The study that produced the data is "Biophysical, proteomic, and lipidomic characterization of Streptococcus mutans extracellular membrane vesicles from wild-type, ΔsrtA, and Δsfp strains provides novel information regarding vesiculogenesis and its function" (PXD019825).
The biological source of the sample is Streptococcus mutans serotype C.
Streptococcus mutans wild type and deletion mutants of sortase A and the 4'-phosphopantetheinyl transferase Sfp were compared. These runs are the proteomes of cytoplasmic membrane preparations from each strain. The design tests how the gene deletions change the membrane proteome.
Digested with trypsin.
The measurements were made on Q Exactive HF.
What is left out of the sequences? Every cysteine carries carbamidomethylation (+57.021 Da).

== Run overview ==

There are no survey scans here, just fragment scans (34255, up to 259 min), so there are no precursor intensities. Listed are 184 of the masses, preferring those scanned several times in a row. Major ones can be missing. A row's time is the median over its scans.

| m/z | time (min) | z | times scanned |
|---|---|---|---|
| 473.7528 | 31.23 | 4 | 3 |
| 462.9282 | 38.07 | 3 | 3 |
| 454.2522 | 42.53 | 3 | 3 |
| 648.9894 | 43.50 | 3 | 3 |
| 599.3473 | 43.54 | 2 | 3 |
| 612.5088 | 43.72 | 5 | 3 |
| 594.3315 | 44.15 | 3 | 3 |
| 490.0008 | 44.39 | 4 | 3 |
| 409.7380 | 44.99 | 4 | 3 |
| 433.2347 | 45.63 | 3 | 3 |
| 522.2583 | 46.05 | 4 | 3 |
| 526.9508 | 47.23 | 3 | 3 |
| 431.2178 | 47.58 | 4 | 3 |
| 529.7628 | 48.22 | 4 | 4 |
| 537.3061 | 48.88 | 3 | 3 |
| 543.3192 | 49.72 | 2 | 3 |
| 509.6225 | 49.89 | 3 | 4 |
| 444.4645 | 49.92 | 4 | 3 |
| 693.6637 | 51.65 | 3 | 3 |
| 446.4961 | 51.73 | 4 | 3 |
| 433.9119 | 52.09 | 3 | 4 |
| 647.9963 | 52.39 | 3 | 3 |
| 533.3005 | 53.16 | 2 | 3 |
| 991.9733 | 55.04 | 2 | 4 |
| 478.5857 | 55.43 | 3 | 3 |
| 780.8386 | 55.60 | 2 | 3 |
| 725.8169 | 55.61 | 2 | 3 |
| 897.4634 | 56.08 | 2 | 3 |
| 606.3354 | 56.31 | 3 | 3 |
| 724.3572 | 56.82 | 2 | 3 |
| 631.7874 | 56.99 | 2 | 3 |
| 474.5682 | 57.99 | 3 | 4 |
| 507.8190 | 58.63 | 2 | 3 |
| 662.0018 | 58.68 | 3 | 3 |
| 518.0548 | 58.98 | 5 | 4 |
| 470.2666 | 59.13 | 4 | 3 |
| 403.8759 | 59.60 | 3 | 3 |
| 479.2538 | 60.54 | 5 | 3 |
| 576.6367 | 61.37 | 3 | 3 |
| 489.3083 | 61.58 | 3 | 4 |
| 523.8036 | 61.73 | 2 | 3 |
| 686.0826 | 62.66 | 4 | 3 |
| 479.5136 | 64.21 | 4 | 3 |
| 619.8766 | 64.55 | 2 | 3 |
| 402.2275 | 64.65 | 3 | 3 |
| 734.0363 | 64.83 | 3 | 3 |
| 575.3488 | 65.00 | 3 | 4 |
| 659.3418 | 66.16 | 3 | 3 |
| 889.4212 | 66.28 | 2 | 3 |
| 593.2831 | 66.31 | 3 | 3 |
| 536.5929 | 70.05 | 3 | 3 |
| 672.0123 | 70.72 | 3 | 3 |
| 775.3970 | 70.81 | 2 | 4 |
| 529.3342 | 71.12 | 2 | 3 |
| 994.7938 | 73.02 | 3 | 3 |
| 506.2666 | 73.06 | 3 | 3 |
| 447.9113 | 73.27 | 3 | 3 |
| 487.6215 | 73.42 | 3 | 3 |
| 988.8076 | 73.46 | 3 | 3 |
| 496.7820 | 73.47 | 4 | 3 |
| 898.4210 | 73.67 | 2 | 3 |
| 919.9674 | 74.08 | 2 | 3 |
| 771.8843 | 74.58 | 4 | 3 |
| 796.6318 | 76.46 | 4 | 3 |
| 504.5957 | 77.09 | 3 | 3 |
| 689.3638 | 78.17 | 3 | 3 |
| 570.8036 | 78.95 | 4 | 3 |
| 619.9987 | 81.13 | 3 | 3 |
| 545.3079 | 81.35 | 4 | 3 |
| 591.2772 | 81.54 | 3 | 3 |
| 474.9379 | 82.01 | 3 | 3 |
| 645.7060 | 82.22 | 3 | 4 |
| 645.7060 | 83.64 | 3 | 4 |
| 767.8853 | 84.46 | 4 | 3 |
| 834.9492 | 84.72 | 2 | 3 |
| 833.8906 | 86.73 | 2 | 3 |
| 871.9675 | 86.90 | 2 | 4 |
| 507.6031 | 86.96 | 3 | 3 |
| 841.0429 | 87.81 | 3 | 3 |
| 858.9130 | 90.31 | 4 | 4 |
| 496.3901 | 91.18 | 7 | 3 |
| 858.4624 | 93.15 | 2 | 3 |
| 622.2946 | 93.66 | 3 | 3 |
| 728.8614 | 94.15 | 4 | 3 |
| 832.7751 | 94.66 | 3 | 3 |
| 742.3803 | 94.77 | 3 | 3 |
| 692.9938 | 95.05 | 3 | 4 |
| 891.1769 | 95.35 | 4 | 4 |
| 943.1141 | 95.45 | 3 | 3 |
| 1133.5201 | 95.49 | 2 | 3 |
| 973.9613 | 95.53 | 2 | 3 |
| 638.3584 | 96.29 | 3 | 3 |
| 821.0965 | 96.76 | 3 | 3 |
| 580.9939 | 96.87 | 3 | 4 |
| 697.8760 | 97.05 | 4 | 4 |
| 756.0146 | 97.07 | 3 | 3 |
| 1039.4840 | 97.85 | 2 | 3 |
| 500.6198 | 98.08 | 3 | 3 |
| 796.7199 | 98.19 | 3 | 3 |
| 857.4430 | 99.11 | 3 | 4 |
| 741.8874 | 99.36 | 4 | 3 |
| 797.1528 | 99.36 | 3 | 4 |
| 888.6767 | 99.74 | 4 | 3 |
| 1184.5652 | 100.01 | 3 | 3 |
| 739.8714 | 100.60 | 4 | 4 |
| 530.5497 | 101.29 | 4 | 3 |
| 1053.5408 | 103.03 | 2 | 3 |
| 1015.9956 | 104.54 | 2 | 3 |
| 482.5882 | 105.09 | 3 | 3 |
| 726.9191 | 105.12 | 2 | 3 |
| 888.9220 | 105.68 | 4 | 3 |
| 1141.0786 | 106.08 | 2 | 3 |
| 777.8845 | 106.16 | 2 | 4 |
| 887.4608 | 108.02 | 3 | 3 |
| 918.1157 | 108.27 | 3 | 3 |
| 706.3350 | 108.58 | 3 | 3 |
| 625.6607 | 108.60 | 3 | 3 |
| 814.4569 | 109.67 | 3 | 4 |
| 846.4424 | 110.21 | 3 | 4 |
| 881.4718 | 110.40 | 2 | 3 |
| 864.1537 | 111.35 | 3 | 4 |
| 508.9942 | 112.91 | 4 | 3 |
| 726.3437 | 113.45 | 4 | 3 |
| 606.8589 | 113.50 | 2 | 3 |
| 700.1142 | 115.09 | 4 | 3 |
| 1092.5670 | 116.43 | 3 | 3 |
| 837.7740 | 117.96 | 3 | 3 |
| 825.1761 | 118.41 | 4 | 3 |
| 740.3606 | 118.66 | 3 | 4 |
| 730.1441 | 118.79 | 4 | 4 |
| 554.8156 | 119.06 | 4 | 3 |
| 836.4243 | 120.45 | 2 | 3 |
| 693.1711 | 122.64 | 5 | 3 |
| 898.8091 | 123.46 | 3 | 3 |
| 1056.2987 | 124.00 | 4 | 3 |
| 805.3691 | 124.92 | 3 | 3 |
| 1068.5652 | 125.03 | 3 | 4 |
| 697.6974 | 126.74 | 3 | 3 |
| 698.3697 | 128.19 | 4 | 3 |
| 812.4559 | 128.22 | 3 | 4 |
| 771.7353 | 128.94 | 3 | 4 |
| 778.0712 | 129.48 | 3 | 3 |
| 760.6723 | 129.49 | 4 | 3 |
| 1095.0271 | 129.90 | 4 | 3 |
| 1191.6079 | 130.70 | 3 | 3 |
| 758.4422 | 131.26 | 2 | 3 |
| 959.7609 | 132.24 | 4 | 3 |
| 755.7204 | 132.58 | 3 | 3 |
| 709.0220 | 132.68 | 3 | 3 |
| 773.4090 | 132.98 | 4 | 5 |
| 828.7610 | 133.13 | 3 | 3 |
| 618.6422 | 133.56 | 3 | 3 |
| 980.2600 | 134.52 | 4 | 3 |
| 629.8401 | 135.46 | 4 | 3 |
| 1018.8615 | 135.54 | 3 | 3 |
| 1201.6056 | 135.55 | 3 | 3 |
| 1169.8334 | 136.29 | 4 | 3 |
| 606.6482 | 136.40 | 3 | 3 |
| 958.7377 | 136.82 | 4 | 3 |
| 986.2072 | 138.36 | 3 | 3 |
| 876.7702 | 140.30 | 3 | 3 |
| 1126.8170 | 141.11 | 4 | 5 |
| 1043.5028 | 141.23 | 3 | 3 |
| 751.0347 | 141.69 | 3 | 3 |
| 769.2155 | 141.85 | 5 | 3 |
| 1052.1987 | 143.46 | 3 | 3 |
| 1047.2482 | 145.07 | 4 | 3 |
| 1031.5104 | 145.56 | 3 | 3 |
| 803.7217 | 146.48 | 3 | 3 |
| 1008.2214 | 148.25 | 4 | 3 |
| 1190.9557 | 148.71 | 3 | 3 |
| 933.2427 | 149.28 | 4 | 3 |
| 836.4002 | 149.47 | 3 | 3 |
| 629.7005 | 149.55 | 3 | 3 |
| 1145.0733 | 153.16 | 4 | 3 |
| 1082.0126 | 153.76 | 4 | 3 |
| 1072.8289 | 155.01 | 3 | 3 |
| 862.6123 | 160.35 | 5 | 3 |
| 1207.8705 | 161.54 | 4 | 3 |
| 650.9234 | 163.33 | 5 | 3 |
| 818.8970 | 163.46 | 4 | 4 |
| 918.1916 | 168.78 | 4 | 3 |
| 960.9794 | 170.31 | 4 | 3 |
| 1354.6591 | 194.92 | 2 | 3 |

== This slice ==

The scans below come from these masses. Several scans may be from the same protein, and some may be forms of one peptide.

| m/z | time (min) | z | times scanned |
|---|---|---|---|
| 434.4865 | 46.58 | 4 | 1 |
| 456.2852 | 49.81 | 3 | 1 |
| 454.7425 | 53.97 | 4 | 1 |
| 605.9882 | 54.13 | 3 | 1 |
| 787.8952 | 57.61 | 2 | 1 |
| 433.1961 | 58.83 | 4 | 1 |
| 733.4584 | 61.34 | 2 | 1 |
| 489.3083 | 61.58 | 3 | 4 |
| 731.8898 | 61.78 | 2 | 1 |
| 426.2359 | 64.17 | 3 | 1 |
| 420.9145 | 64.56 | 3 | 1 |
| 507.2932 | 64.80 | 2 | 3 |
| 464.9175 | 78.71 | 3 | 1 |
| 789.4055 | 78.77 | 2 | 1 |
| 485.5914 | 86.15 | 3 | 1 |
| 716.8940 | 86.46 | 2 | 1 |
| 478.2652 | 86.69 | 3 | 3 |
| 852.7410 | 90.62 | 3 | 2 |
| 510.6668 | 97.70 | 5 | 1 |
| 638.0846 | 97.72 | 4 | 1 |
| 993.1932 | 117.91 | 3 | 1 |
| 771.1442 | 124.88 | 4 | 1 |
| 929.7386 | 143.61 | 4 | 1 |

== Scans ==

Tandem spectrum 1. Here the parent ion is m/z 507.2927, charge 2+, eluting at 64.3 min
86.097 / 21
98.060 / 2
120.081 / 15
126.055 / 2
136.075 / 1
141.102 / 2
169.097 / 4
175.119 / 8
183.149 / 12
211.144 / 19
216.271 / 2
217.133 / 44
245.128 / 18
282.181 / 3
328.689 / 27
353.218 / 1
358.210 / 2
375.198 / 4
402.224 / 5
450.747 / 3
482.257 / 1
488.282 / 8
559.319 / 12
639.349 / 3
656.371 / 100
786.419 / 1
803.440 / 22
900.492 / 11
Peptide: IPFPALAER 99%
Protein: Pyruvate kinase (pykF, Q8DTX7)
Labelled peaks: [(175.12, "y1"), (375.20, "y3"), (488.28, "y4"), (559.32, "y5"), (656.37, "y6"), (328.69, "y6++"), (803.44, "y7"), (402.22, "y7++"), (900.49, "y8"), (450.75, "y8++"), (211.14, "b2"), (358.21, "b3"), (639.35, "y6-NH3"), (786.42, "y7-NH3"), (183.15, "a2"), (141.10, "internal PA-CO"), (169.10, "internal PA"), (217.13, "internal PF-CO"), (245.13, "internal PF"), (282.18, "internal PAL"), (353.22, "internal PALA"), (482.26, "internal PALAE"), (86.10, "imm(L/I)"), (120.08, "imm(F)")]

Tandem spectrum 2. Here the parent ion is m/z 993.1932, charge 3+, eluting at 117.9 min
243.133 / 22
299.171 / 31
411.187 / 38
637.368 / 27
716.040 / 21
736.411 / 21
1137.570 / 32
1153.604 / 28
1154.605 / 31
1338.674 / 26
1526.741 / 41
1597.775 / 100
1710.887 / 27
Peptide: QGLEILSENGLIIASTNAANMTVSQFKK 90%
Protein: Class I SAM-dependent rRNA methyltransferase (IGS65_004210, A0AAX1K4S4)
Labelled peaks: [(637.37, "y5"), (1153.60, "y10"), (1338.67, "y12"), (1526.74, "y14"), (1597.78, "y15"), (1710.89, "y16"), (299.17, "b3"), (1154.61, "b11"), (411.19, "b4-NH3"), (1137.57, "b11-NH3"), (243.13, "internal LE")]

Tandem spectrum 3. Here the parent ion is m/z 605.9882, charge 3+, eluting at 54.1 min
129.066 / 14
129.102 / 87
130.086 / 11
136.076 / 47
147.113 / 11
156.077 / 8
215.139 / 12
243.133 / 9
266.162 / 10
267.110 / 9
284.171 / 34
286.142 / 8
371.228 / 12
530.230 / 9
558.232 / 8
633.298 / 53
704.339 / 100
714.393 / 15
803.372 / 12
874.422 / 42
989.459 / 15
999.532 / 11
Peptide: IKEITELDGIAGYEHK 99%
Protein: Glutamyl aminopeptidase (pepA, A0AAX1K2Q9)
Labelled peaks: [(147.11, "y1"), (284.17, "y2"), (633.30, "y5"), (704.34, "y6"), (989.46, "y9"), (371.23, "b3"), (714.39, "b6"), (999.53, "b9"), (129.10, "y1-H2O"), (130.09, "y1-NH3"), (266.16, "y2-H2O"), (129.07, "internal AG"), (215.14, "internal IT"), (243.13, "internal EI"), (267.11, "internal EH"), (136.08, "imm(Y)")]

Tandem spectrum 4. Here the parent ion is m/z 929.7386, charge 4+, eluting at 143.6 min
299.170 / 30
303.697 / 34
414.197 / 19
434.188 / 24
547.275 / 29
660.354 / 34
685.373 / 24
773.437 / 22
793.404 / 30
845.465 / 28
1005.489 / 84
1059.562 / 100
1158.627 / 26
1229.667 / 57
Peptide: QGIESTKDVIALNVAGGLDIYDDVAVGQTILIDDGK 90%
Protein: Pyruvate kinase (pykF, Q8DTX7)
Labelled peaks: [(434.19, "y4"), (547.28, "y5"), (660.35, "y6"), (773.44, "y7"), (1059.56, "y10"), (1158.63, "y11"), (1229.67, "y12"), (299.17, "b3"), (685.37, "b13++")]

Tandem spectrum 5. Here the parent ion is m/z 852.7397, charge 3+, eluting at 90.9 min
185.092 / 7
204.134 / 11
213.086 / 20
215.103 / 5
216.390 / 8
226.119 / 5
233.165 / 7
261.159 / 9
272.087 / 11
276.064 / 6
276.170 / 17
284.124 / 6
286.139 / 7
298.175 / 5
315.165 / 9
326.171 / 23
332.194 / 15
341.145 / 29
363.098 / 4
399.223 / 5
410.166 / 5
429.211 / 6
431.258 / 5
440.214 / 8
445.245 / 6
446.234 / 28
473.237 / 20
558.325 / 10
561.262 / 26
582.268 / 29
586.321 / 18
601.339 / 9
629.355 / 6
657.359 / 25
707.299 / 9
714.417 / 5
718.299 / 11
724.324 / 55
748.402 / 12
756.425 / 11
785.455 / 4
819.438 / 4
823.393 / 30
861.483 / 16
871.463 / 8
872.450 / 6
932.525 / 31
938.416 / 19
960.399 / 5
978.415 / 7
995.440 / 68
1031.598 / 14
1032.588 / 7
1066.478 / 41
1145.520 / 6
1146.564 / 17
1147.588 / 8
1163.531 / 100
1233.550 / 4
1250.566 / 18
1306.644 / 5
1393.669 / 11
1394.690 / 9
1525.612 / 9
Peptide: FKPDIFLAVDCSPAGDVYDNQGK 99%
Protein: Glutamyl aminopeptidase (pepA, A0AAX1K2Q9)
Labelled peaks: [(204.13, "y2"), (332.19, "y3"), (446.23, "y4"), (561.26, "y5"), (724.32, "y6"), (823.39, "y7"), (938.42, "y8"), (995.44, "y9"), (1066.48, "y10"), (1163.53, "y11"), (582.27, "y11++"), (1250.57, "y12"), (1525.61, "y14"), (276.17, "b2"), (601.34, "b5"), (748.40, "b6"), (861.48, "b7"), (932.53, "b8"), (1031.60, "b9"), (1306.64, "b11"), (1393.67, "b12"), (315.17, "y3-NH3"), (429.21, "y4-NH3"), (707.30, "y6-NH3"), (978.42, "y9-NH3"), (1145.52, "y11-H2O"), (185.09, "internal SP"), (213.09, "internal PD"), (215.10, "internal VD"), (226.12, "internal PAG"), (233.17, "internal IF-CO"), (261.16, "internal IF"), (276.06, "internal DC"), (286.14, "internal AVD"), (326.17, "internal PDI"), (341.15, "internal PAGD"), (363.10, "internal DCS"), (399.22, "internal LAVD"), (440.21, "internal PAGDV"), (473.24, "internal PDIF"), (586.32, "internal PDIFL"), (657.36, "internal PDIFLA")]

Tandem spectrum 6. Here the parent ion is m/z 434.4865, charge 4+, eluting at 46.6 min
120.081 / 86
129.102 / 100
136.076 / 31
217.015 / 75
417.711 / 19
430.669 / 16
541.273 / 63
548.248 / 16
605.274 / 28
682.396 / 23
Peptide: QKVGFLLDTKGPEM(ox)R 60%
Protein: Pyruvate kinase (pykF, Q8DTX7), if the peptide is right
Labelled peaks: [(548.25, "y4"), (605.27, "y5"), (417.71, "y7++"), (541.27, "y5-CH4SO"), (120.08, "imm(F)")]

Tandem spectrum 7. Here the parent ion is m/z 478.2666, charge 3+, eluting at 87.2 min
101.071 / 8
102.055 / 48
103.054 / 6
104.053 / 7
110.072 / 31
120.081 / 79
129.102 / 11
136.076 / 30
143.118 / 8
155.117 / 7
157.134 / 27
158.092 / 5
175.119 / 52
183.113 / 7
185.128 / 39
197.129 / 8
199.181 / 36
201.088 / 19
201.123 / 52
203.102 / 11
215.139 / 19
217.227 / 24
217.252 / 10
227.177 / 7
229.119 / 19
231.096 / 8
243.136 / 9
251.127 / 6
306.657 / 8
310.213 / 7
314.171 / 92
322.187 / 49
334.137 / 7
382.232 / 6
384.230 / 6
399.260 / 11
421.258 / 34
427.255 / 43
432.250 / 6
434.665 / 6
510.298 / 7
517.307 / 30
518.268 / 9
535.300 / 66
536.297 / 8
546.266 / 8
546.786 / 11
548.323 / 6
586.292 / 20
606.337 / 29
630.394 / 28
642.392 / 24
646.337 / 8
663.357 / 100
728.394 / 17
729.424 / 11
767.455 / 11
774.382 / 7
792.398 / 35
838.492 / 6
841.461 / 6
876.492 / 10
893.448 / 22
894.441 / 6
Peptide: IAELITEGANVFR 99%
Protein: Pyruvate kinase (pykF, Q8DTX7)
Labelled peaks: [(175.12, "y1"), (322.19, "y2"), (421.26, "y3"), (535.30, "y4"), (606.34, "y5"), (663.36, "y6"), (792.40, "y7"), (893.45, "y8"), (185.13, "b2"), (314.17, "b3"), (427.26, "b4"), (158.09, "y1-NH3"), (518.27, "y4-NH3"), (646.34, "y6-NH3"), (157.13, "a2"), (399.26, "a4"), (197.13, "internal IT-H2O"), (199.18, "internal LI-CO"), (201.09, "internal AE"), (203.10, "internal TE-CO"), (215.14, "internal IT"), (227.18, "internal LI"), (231.10, "internal TE"), (243.14, "internal EL"), (102.06, "imm(E)"), (120.08, "imm(F)")]

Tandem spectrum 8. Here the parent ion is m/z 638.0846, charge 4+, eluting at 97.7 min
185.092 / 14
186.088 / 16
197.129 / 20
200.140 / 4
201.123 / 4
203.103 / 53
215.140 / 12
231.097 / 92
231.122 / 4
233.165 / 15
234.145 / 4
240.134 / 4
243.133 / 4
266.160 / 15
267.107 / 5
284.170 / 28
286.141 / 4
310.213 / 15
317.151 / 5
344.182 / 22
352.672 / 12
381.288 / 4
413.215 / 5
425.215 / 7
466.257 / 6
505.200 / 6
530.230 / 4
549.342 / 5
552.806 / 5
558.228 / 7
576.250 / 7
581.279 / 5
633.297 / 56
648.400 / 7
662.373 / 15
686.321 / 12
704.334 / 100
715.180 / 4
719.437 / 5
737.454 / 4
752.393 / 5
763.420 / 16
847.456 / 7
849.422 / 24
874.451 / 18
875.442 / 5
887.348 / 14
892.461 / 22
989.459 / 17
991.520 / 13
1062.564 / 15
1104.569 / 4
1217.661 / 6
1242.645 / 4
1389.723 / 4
Compared with scan 3, this peptide measures about 733.37 Da heavier. Shared peaks include that scan's y2, y5, y6 and y9.
Peptide: TELFDKIKEITELDGIAGYEHK 99%
Protein: Glutamyl aminopeptidase (pepA, A0AAX1K2Q9)
Labelled peaks: [(284.17, "y2"), (413.22, "y3"), (633.30, "y5"), (317.15, "y5++"), (704.33, "y6"), (352.67, "y6++"), (874.45, "y8"), (989.46, "y9"), (231.10, "b2"), (344.18, "b3"), (847.46, "b7"), (552.81, "b9++"), (1217.66, "b10"), (266.16, "y2-H2O"), (686.32, "y6-H2O"), (203.10, "a2"), (197.13, "internal IT-H2O"), (215.14, "internal IT"), (243.13, "internal EL"), (267.11, "internal EH"), (286.14, "internal LDG")]

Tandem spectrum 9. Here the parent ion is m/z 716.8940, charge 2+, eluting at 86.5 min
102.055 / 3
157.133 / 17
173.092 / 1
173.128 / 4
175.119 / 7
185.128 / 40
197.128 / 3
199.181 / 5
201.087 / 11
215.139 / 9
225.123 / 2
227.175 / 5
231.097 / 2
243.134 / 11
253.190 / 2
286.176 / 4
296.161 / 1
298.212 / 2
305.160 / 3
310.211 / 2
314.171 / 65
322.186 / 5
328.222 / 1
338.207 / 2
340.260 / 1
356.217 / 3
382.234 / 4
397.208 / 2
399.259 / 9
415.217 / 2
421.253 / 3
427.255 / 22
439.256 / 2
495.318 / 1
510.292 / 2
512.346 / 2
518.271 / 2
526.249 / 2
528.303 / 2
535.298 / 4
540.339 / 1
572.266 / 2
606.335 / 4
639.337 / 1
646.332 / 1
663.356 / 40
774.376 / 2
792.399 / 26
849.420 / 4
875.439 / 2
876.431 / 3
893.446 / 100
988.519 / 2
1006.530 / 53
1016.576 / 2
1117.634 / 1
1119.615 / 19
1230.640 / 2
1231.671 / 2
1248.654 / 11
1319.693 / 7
The same neutral mass as scan 7, at another charge. The peaks in common include that scan's y1, y2, y3, y4, y5, y6, y7 and y8.
Peptide: IAELITEGANVFR 99%
Protein: Pyruvate kinase (pykF, Q8DTX7)
Labelled peaks: [(175.12, "y1"), (322.19, "y2"), (421.25, "y3"), (535.30, "y4"), (606.34, "y5"), (663.36, "y6"), (792.40, "y7"), (893.45, "y8"), (1006.53, "y9"), (1119.62, "y10"), (1248.65, "y11"), (1319.69, "y12"), (185.13, "b2"), (314.17, "b3"), (427.26, "b4"), (540.34, "b5"), (305.16, "y2-NH3"), (518.27, "y4-NH3"), (646.33, "y6-NH3"), (875.44, "y8-H2O"), (988.52, "y9-H2O"), (1230.64, "y11-H2O"), (296.16, "b3-H2O"), (157.13, "a2"), (286.18, "a3"), (399.26, "a4"), (512.35, "a5"), (173.09, "internal AE-CO"), (197.13, "internal IT-H2O"), (199.18, "internal LI-CO"), (201.09, "internal AE"), (215.14, "internal IT"), (225.12, "internal EL-H2O"), (227.18, "internal LI"), (231.10, "internal TE"), (243.13, "internal EL"), (310.21, "internal LIT-H2O"), (328.22, "internal LIT"), (338.21, "internal ELI-H2O"), (356.22, "internal ELI"), (102.06, "imm(E)")]

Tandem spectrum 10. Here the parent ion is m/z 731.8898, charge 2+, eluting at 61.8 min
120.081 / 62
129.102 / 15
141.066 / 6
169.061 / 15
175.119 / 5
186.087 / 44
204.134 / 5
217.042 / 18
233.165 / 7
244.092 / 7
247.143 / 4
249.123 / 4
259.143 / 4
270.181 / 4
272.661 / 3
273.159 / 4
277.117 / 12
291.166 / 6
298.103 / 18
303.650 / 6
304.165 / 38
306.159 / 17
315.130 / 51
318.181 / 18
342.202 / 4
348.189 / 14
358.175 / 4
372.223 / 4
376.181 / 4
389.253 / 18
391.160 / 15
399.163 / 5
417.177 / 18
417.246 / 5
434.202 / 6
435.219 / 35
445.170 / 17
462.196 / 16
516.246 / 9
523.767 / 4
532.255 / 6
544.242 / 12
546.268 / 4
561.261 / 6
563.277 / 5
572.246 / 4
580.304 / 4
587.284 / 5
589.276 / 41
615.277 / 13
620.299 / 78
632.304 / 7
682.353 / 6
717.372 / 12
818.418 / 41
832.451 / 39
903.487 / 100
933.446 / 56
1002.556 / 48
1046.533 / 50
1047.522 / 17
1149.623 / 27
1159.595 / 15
Peptide: VGFLLDTKGPEMR 99%
Protein: Pyruvate kinase (pykF, Q8DTX7)
Labelled peaks: [(175.12, "y1"), (306.16, "y2"), (532.26, "y4"), (589.28, "y5"), (717.37, "y6"), (818.42, "y7"), (933.45, "y8"), (1046.53, "y9"), (523.77, "y9++"), (1159.60, "y10"), (580.30, "y10++"), (682.35, "y12++"), (304.17, "b3"), (417.25, "b4"), (572.25, "y5-NH3"), (129.10, "a2"), (389.25, "a4"), (318.18, "internal GFL"), (342.20, "internal LLD"), (120.08, "imm(F)")]
Looks chimeric with: ANEFVAVLGQSGSGK/2 at m/z 732.38, with b2 186.09, y2 204.13, y3 291.17, b3 315.13, y4 348.19, y5 435.22, b4 462.20, y6 563.28, y7 620.30, b6 632.30, y9 832.45, y10 903.49, y11 1002.56, y12 1149.62

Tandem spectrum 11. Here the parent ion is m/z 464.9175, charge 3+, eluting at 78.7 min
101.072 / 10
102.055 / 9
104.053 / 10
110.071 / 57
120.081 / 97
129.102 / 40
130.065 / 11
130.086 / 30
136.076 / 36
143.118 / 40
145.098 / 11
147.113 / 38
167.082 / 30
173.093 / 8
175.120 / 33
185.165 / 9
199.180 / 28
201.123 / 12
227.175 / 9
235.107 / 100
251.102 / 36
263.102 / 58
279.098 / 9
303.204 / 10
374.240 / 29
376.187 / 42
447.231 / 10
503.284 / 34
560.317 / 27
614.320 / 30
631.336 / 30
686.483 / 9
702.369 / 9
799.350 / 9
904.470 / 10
Peptide: DFLLTTAQEAGVK 99%
Protein: Glutamyl aminopeptidase (pepA, A0AAX1K2Q9)
Labelled peaks: [(147.11, "y1"), (303.20, "y3"), (374.24, "y4"), (503.28, "y5"), (631.34, "y6"), (702.37, "y7"), (904.47, "y9"), (263.10, "b2"), (376.19, "b3"), (129.10, "y1-H2O"), (130.09, "y1-NH3"), (614.32, "y6-NH3"), (235.11, "a2"), (145.10, "internal TA-CO"), (173.09, "internal TA"), (199.18, "internal LL-CO"), (227.18, "internal LL"), (101.07, "imm(Q)"), (102.06, "imm(E)"), (120.08, "imm(F)")]

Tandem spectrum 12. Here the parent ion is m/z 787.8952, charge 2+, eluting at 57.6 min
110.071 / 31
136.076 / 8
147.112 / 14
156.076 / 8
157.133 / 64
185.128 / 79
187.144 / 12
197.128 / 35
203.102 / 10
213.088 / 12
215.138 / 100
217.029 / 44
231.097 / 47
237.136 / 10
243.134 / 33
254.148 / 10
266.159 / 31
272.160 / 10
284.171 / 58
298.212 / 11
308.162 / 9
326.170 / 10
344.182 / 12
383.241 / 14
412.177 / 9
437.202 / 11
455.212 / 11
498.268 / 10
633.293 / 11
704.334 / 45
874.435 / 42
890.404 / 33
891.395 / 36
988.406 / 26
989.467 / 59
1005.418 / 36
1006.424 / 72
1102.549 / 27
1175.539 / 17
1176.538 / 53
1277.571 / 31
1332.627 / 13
Compared with scan 3, this peptide measures about 241.17 Da lighter. The peaks in common include scan 3's y1, y2, y5, y6 and y9.
Peptide: EITELDGIAGYEHK 90%
Protein: Glutamyl aminopeptidase (pepA, A0AAX1K2Q9)
Labelled peaks: [(147.11, "y1"), (284.17, "y2"), (633.29, "y5"), (704.33, "y6"), (874.44, "y8"), (989.47, "y9"), (1102.55, "y10"), (1332.63, "y12"), (243.13, "b2"), (344.18, "b3"), (266.16, "y2-H2O"), (326.17, "b3-H2O"), (455.21, "b4-H2O"), (215.14, "a2"), (110.07, "imm(H)"), (136.08, "imm(Y)")]

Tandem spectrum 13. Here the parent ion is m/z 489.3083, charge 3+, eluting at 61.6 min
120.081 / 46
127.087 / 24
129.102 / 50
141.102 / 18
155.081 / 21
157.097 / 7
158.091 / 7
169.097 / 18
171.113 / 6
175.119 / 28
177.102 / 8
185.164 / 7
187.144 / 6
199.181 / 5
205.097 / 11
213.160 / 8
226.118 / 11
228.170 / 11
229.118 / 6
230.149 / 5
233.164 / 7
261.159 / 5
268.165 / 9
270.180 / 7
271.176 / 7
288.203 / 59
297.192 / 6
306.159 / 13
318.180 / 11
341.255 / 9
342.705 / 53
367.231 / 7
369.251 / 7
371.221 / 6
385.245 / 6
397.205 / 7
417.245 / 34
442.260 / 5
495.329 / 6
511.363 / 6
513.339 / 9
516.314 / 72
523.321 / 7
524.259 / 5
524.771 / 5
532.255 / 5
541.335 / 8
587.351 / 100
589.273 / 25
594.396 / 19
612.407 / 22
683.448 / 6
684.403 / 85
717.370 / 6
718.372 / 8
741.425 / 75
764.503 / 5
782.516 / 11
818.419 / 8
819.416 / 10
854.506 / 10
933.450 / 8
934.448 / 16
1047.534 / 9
Peptide: VKIVATLGPAVEIR 98%
Protein: Pyruvate kinase (pykF, Q8DTX7)
Labelled peaks: [(175.12, "y1"), (288.20, "y2"), (417.25, "y3"), (516.31, "y4"), (587.35, "y5"), (684.40, "y6"), (342.71, "y6++"), (741.43, "y7"), (854.51, "y8"), (228.17, "b2"), (341.26, "b3"), (511.36, "b5"), (612.41, "b6"), (782.52, "b8"), (158.09, "y1-NH3"), (271.18, "y2-NH3"), (594.40, "b6-H2O"), (764.50, "b8-H2O"), (127.09, "internal GP-CO"), (141.10, "internal PA-CO"), (155.08, "internal GP"), (169.10, "internal PA"), (171.11, "internal VA"), (185.16, "internal IV-CO"), (213.16, "internal IV"), (226.12, "internal GPA"), (229.12, "internal VE"), (268.17, "internal LGP"), (385.25, "internal IVAT"), (397.21, "internal PAVE")]
Looks chimeric with: VGFLLDTKGPEMR/3 at m/z 488.26, with b2 157.10, y2 306.16, y4 532.26, y5 589.27, y6 717.37, y7 818.42, y8 933.45

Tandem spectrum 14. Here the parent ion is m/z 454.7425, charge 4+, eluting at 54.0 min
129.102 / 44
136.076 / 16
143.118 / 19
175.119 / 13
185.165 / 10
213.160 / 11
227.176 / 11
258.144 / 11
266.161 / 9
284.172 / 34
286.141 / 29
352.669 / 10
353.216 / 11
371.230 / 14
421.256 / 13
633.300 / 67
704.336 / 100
Same neutral mass as scan 3, at another charge and at about the same time. The peaks in common include scan 3's b3, y2, y5 and y6.
Peptide: IKEITELDGIAGYEHK 90%
Protein: Glutamyl aminopeptidase (pepA, A0AAX1K2Q9)
Labelled peaks: [(284.17, "y2"), (633.30, "y5"), (704.34, "y6"), (352.67, "y6++"), (371.23, "b3"), (129.10, "y1-H2O"), (266.16, "y2-H2O"), (353.22, "b3-H2O"), (258.14, "internal KE"), (286.14, "internal LDG"), (136.08, "imm(Y)")]

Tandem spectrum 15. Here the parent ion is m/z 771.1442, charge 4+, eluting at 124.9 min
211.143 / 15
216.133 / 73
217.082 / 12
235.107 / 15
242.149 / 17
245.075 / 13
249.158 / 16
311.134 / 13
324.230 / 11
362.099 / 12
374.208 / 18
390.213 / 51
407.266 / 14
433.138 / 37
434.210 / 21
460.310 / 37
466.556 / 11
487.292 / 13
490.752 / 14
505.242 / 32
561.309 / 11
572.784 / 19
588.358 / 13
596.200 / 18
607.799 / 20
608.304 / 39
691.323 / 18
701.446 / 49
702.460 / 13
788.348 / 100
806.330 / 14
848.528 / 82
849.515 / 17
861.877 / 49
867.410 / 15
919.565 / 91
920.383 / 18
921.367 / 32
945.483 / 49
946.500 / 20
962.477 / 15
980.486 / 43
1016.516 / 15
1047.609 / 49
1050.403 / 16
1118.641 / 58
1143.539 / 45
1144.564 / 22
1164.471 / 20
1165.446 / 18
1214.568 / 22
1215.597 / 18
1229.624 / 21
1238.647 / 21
Peptide: YIHSHQTLYAMDDFLQAQAFLQTIVK 90%
Protein: Glutamyl aminopeptidase (pepA, A0AAX1K2Q9)
Labelled peaks: [(460.31, "y4"), (588.36, "y5"), (701.45, "y6"), (848.53, "y7"), (919.57, "y8"), (1047.61, "y9"), (1118.64, "y10"), (867.41, "b7"), (434.21, "b7++"), (980.49, "b8"), (490.75, "b8++"), (1143.54, "b9"), (1214.57, "b10"), (607.80, "b10++"), (788.35, "b13++"), (861.88, "b14++"), (962.48, "b8-H2O"), (249.16, "a2"), (235.11, "internal YA"), (242.15, "internal LQ"), (362.10, "internal MDD"), (433.14, "internal AMDD")]

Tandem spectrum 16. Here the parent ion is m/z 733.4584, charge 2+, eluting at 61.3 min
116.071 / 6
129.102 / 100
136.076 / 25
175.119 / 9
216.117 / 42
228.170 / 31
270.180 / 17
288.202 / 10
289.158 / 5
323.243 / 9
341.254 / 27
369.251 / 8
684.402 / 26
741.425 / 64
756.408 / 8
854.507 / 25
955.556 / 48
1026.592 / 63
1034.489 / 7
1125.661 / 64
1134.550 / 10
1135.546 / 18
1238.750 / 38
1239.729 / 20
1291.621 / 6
Same neutral mass as scan 13, at another charge and at about the same time. The peaks in common include that scan's b2, b3, y1, y2, y6, y7 and y8.
Peptide: VKIVATLGPAVEIR 99%
Protein: Pyruvate kinase (pykF, Q8DTX7)
Labelled peaks: [(175.12, "y1"), (288.20, "y2"), (684.40, "y6"), (741.43, "y7"), (854.51, "y8"), (955.56, "y9"), (1026.59, "y10"), (1125.66, "y11"), (1238.75, "y12"), (228.17, "b2"), (341.25, "b3"), (323.24, "b3-H2O")]

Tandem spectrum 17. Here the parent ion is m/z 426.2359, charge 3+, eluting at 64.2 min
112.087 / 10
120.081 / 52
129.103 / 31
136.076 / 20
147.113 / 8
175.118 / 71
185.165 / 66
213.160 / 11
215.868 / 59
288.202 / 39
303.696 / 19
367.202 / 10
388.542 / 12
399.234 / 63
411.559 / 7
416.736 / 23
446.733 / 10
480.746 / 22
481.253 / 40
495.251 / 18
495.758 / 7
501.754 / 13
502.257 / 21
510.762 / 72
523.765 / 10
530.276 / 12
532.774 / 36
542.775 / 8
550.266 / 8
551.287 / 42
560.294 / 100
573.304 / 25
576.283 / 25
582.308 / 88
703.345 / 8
Peptide: IVATLGPAVEIR plus a calcium ion in place of two protons (+37.947 Da), site not determined 40%
Protein: Pyruvate kinase (pykF, Q8DTX7), if the peptide is right
Labelled peaks: [(175.12, "y1"), (288.20, "y2"), (446.73, "y8++"), (532.77, "y10++"), (582.31, "y11++"), (388.54, "y11+++"), (213.16, "b2"), (523.77, "y10-H2O++"), (573.30, "y11-H2O++"), (185.17, "a2"), (112.09, "imm(R-NH3)")]

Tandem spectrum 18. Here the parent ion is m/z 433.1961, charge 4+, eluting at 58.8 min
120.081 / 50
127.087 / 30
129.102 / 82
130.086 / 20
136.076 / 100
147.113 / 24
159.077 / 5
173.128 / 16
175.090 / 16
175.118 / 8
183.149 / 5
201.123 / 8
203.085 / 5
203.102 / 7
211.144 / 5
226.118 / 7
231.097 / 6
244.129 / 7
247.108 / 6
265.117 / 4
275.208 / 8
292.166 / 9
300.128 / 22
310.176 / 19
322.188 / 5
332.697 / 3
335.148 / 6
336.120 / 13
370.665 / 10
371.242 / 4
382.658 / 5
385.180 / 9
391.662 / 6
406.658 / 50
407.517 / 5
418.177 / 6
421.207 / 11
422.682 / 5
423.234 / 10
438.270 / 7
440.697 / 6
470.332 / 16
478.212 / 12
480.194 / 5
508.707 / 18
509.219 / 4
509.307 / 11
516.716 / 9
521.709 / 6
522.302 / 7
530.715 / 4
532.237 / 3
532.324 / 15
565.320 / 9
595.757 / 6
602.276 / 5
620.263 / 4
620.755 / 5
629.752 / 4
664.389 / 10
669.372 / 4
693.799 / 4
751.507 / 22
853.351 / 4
Peptide: TELFADGVKEYEYK + a calcium ion in place of two protons (+37.947 Da) (site open) 40%
Protein: Pyruvate kinase (pykF, Q8DTX7), if the peptide is right
Labelled peaks: [(147.11, "y1"), (310.18, "y2"), (602.28, "y4"), (620.26, "y10++"), (693.80, "y11++"), (231.10, "b2"), (129.10, "y1-H2O"), (130.09, "y1-NH3"), (292.17, "y2-H2O"), (421.21, "y3-H2O"), (203.10, "a2"), (120.08, "imm(F)"), (136.08, "imm(Y)")]

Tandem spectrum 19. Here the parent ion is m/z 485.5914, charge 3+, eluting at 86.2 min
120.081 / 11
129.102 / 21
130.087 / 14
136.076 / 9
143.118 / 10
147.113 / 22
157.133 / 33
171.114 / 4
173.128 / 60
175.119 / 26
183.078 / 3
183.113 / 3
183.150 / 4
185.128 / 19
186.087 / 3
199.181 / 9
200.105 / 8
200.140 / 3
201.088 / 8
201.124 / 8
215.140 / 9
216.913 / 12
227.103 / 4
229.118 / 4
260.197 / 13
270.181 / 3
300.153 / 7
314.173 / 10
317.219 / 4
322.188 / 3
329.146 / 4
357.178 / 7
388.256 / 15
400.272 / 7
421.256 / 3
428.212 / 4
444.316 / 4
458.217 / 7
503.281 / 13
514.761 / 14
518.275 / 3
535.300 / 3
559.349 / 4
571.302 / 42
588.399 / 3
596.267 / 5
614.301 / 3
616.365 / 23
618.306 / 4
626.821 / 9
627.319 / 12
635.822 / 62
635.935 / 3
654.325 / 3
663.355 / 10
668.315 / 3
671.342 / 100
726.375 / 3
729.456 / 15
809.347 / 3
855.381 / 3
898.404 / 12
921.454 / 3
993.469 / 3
Relative to scan 7, the neutral mass is about 21.97 Da heavier. The peaks in common include that scan's b2, b3, y1, y2, y3, y4 and y6.
Peptide: IAELITEGANVFR with a sodium ion in place of a proton (+21.982 Da) (unlocalised) 90%
Protein: Pyruvate kinase (pykF, Q8DTX7)
Labelled peaks: [(175.12, "y1"), (322.19, "y2"), (421.26, "y3"), (535.30, "y4"), (663.36, "y6"), (458.22, "y8++"), (514.76, "y9++"), (571.30, "y10++"), (635.82, "y11++"), (671.34, "y12++"), (185.13, "b2"), (314.17, "b3"), (518.28, "y4-NH3"), (898.40, "y8-NH3"), (626.82, "y11-H2O++"), (157.13, "a2"), (183.08, "internal AE-H2O"), (186.09, "internal AN"), (201.09, "internal AE"), (215.14, "internal IT"), (120.08, "imm(F)"), (627.32, "y11-H2O++ isotope")]

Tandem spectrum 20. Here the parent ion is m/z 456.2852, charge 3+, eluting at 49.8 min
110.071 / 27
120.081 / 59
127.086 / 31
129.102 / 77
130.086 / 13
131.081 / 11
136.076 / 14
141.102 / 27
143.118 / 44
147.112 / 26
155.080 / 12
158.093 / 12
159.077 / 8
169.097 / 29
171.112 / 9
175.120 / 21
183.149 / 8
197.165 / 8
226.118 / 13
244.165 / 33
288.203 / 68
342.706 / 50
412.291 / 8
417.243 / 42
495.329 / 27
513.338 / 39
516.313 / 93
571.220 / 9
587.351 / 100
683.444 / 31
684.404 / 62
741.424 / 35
Compared with scan 16, the neutral mass is about 99.07 Da lighter. The peaks in common include that scan's y1, y2, y6 and y7.
Peptide: KIVATLGPAVEIR 99%
Protein: Pyruvate kinase (pykF, Q8DTX7)
Labelled peaks: [(175.12, "y1"), (288.20, "y2"), (417.24, "y3"), (516.31, "y4"), (587.35, "y5"), (684.40, "y6"), (342.71, "y6++"), (741.42, "y7"), (412.29, "b4"), (513.34, "b5"), (683.44, "b7"), (158.09, "y1-NH3"), (495.33, "b5-H2O"), (127.09, "internal GP-CO"), (141.10, "internal PA-CO"), (143.12, "internal VA-CO"), (155.08, "internal GP"), (169.10, "internal PA"), (171.11, "internal VA"), (226.12, "internal GPA")]

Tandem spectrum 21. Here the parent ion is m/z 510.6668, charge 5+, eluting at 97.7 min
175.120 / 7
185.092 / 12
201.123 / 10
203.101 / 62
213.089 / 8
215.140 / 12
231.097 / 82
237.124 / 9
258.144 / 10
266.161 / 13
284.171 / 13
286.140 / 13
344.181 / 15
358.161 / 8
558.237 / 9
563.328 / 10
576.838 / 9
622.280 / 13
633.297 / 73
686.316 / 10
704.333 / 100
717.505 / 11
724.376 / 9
Same neutral mass as scan 8, in a different charge state and at about the same time. Recurring here: scan 8's b2, b3, y2, y5 and y6.
Peptide: TELFDKIKEITELDGIAGYEHK 90%
Protein: Glutamyl aminopeptidase (pepA, A0AAX1K2Q9)
Labelled peaks: [(284.17, "y2"), (633.30, "y5"), (704.33, "y6"), (231.10, "b2"), (344.18, "b3"), (266.16, "y2-H2O"), (213.09, "b2-H2O"), (203.10, "a2"), (215.14, "internal IT"), (258.14, "internal KE"), (286.14, "internal LDG"), (358.16, "internal ELD")]

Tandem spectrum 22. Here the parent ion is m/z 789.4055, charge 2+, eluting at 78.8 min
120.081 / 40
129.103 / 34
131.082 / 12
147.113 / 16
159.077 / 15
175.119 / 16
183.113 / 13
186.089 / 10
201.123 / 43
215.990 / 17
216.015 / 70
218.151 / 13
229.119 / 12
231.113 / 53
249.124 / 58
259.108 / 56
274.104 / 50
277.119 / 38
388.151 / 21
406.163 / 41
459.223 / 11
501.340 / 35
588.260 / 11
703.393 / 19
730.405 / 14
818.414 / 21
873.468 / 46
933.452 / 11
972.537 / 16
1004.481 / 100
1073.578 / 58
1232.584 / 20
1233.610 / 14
Peptide: EFEVTVE(me)NDGIIAK 85%
Protein: Pyruvate kinase (pykF, Q8DTX7)
Labelled peaks: [(147.11, "y1"), (218.15, "y2"), (501.34, "y5"), (730.41, "y7"), (873.47, "y8"), (972.54, "y9"), (1073.58, "y10"), (277.12, "b2"), (406.16, "b3"), (129.10, "y1-H2O"), (201.12, "y2-NH3"), (259.11, "b2-H2O"), (388.15, "b3-H2O"), (588.26, "b5-H2O"), (249.12, "a2"), (229.12, "internal EV"), (120.08, "imm(F)")]

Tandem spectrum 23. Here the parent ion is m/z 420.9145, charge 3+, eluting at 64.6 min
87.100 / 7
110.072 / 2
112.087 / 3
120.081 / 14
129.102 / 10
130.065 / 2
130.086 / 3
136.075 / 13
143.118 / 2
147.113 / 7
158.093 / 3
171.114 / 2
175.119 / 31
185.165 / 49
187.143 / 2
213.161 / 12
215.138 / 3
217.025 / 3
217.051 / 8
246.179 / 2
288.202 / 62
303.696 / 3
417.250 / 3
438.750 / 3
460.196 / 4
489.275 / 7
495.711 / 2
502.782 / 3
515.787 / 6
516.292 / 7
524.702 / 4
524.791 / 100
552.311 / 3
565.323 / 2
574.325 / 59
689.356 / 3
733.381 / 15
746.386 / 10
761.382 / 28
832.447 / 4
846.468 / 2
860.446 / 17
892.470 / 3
Peptide: IVATLGPAVEIR, carrying a sodium ion in place of a proton (+21.982 Da) at an undetermined site 90%
Protein: Pyruvate kinase (pykF, Q8DTX7)
Labelled peaks: [(175.12, "y1"), (288.20, "y2"), (438.75, "y8++"), (489.28, "y9++"), (524.79, "y10++"), (574.33, "y11++"), (213.16, "b2"), (158.09, "y1-NH3"), (689.36, "y6-NH3"), (746.39, "y7-NH3"), (515.79, "y10-H2O++"), (565.32, "y11-H2O++"), (185.17, "a2"), (143.12, "internal VA-CO"), (171.11, "internal VA"), (187.14, "internal TL-CO"), (215.14, "internal TL"), (112.09, "imm(R-NH3)"), (516.29, "y10-H2O++ isotope")]

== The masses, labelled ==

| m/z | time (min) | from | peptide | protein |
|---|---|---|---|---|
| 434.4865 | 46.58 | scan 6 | QKVGFLLDTKGPEM(ox)R (uncertain) | pykF, if the peptide is right |
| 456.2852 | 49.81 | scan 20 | KIVATLGPAVEIR | pykF |
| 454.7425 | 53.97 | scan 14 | IKEITELDGIAGYEHK | pepA |
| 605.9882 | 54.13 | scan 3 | IKEITELDGIAGYEHK | pepA |
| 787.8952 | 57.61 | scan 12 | EITELDGIAGYEHK | pepA |
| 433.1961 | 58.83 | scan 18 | TELFADGVKEYEYK with a calcium ion in place of two protons (+37.947 Da); the site is not settled (only a guess) | pykF, if the peptide is right |
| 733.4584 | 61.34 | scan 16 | VKIVATLGPAVEIR | pykF |
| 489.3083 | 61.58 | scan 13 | VKIVATLGPAVEIR | pykF |
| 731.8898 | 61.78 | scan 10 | VGFLLDTKGPEMR | pykF |
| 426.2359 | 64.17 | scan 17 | IVATLGPAVEIR and a calcium ion in place of two protons (+37.947 Da), position not fixed by the fragments (only a guess) | pykF, if the peptide is right |
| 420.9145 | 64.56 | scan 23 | IVATLGPAVEIR and a sodium ion in place of a proton (+21.982 Da), position not fixed by the fragments | pykF |
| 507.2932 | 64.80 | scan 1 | IPFPALAER | pykF |
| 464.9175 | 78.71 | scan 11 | DFLLTTAQEAGVK | pepA |
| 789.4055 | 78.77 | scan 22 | EFEVTVE(me)NDGIIAK | pykF |
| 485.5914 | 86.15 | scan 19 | IAELITEGANVFR, carrying a sodium ion in place of a proton (+21.982 Da) at an undetermined site | pykF |
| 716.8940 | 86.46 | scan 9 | IAELITEGANVFR | pykF |
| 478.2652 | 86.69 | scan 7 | IAELITEGANVFR | pykF |
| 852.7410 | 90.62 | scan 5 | FKPDIFLAVDCSPAGDVYDNQGK | pepA |
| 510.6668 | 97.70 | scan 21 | TELFDKIKEITELDGIAGYEHK | pepA |
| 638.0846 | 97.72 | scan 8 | TELFDKIKEITELDGIAGYEHK | pepA |
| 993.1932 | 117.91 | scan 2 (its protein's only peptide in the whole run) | QGLEILSENGLIIASTNAANMTVSQFKK | Class I SAM-dependent rRNA methyltransferase (A0AAX1K4S4) (rests on one peptide) |
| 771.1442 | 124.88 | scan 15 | YIHSHQTLYAMDDFLQAQAFLQTIVK | pepA |
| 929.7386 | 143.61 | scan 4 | QGIESTKDVIALNVAGGLDIYDDVAVGQTILIDDGK | pykF |

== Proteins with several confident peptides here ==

- Scans 1, 4, 7, 9, 10, 13, 16, 19, 20, 22 and 23: 8 peptides of Pyruvate kinase (pykF, Q8DTX7). These scans cover residues 5-18, 42-54, 83-95, 120-155, 169-182 and 193-201 of its 500 residues. Scans 6, 17 and 18 may belong here too.
- Scans 3, 5, 8, 11, 12, 14, 15 and 21: 6 peptides of Glutamyl aminopeptidase (pepA, A0AAX1K2Q9). These scans cover residues 2-23, 228-250, 272-284 and 317-342 of its 355 residues.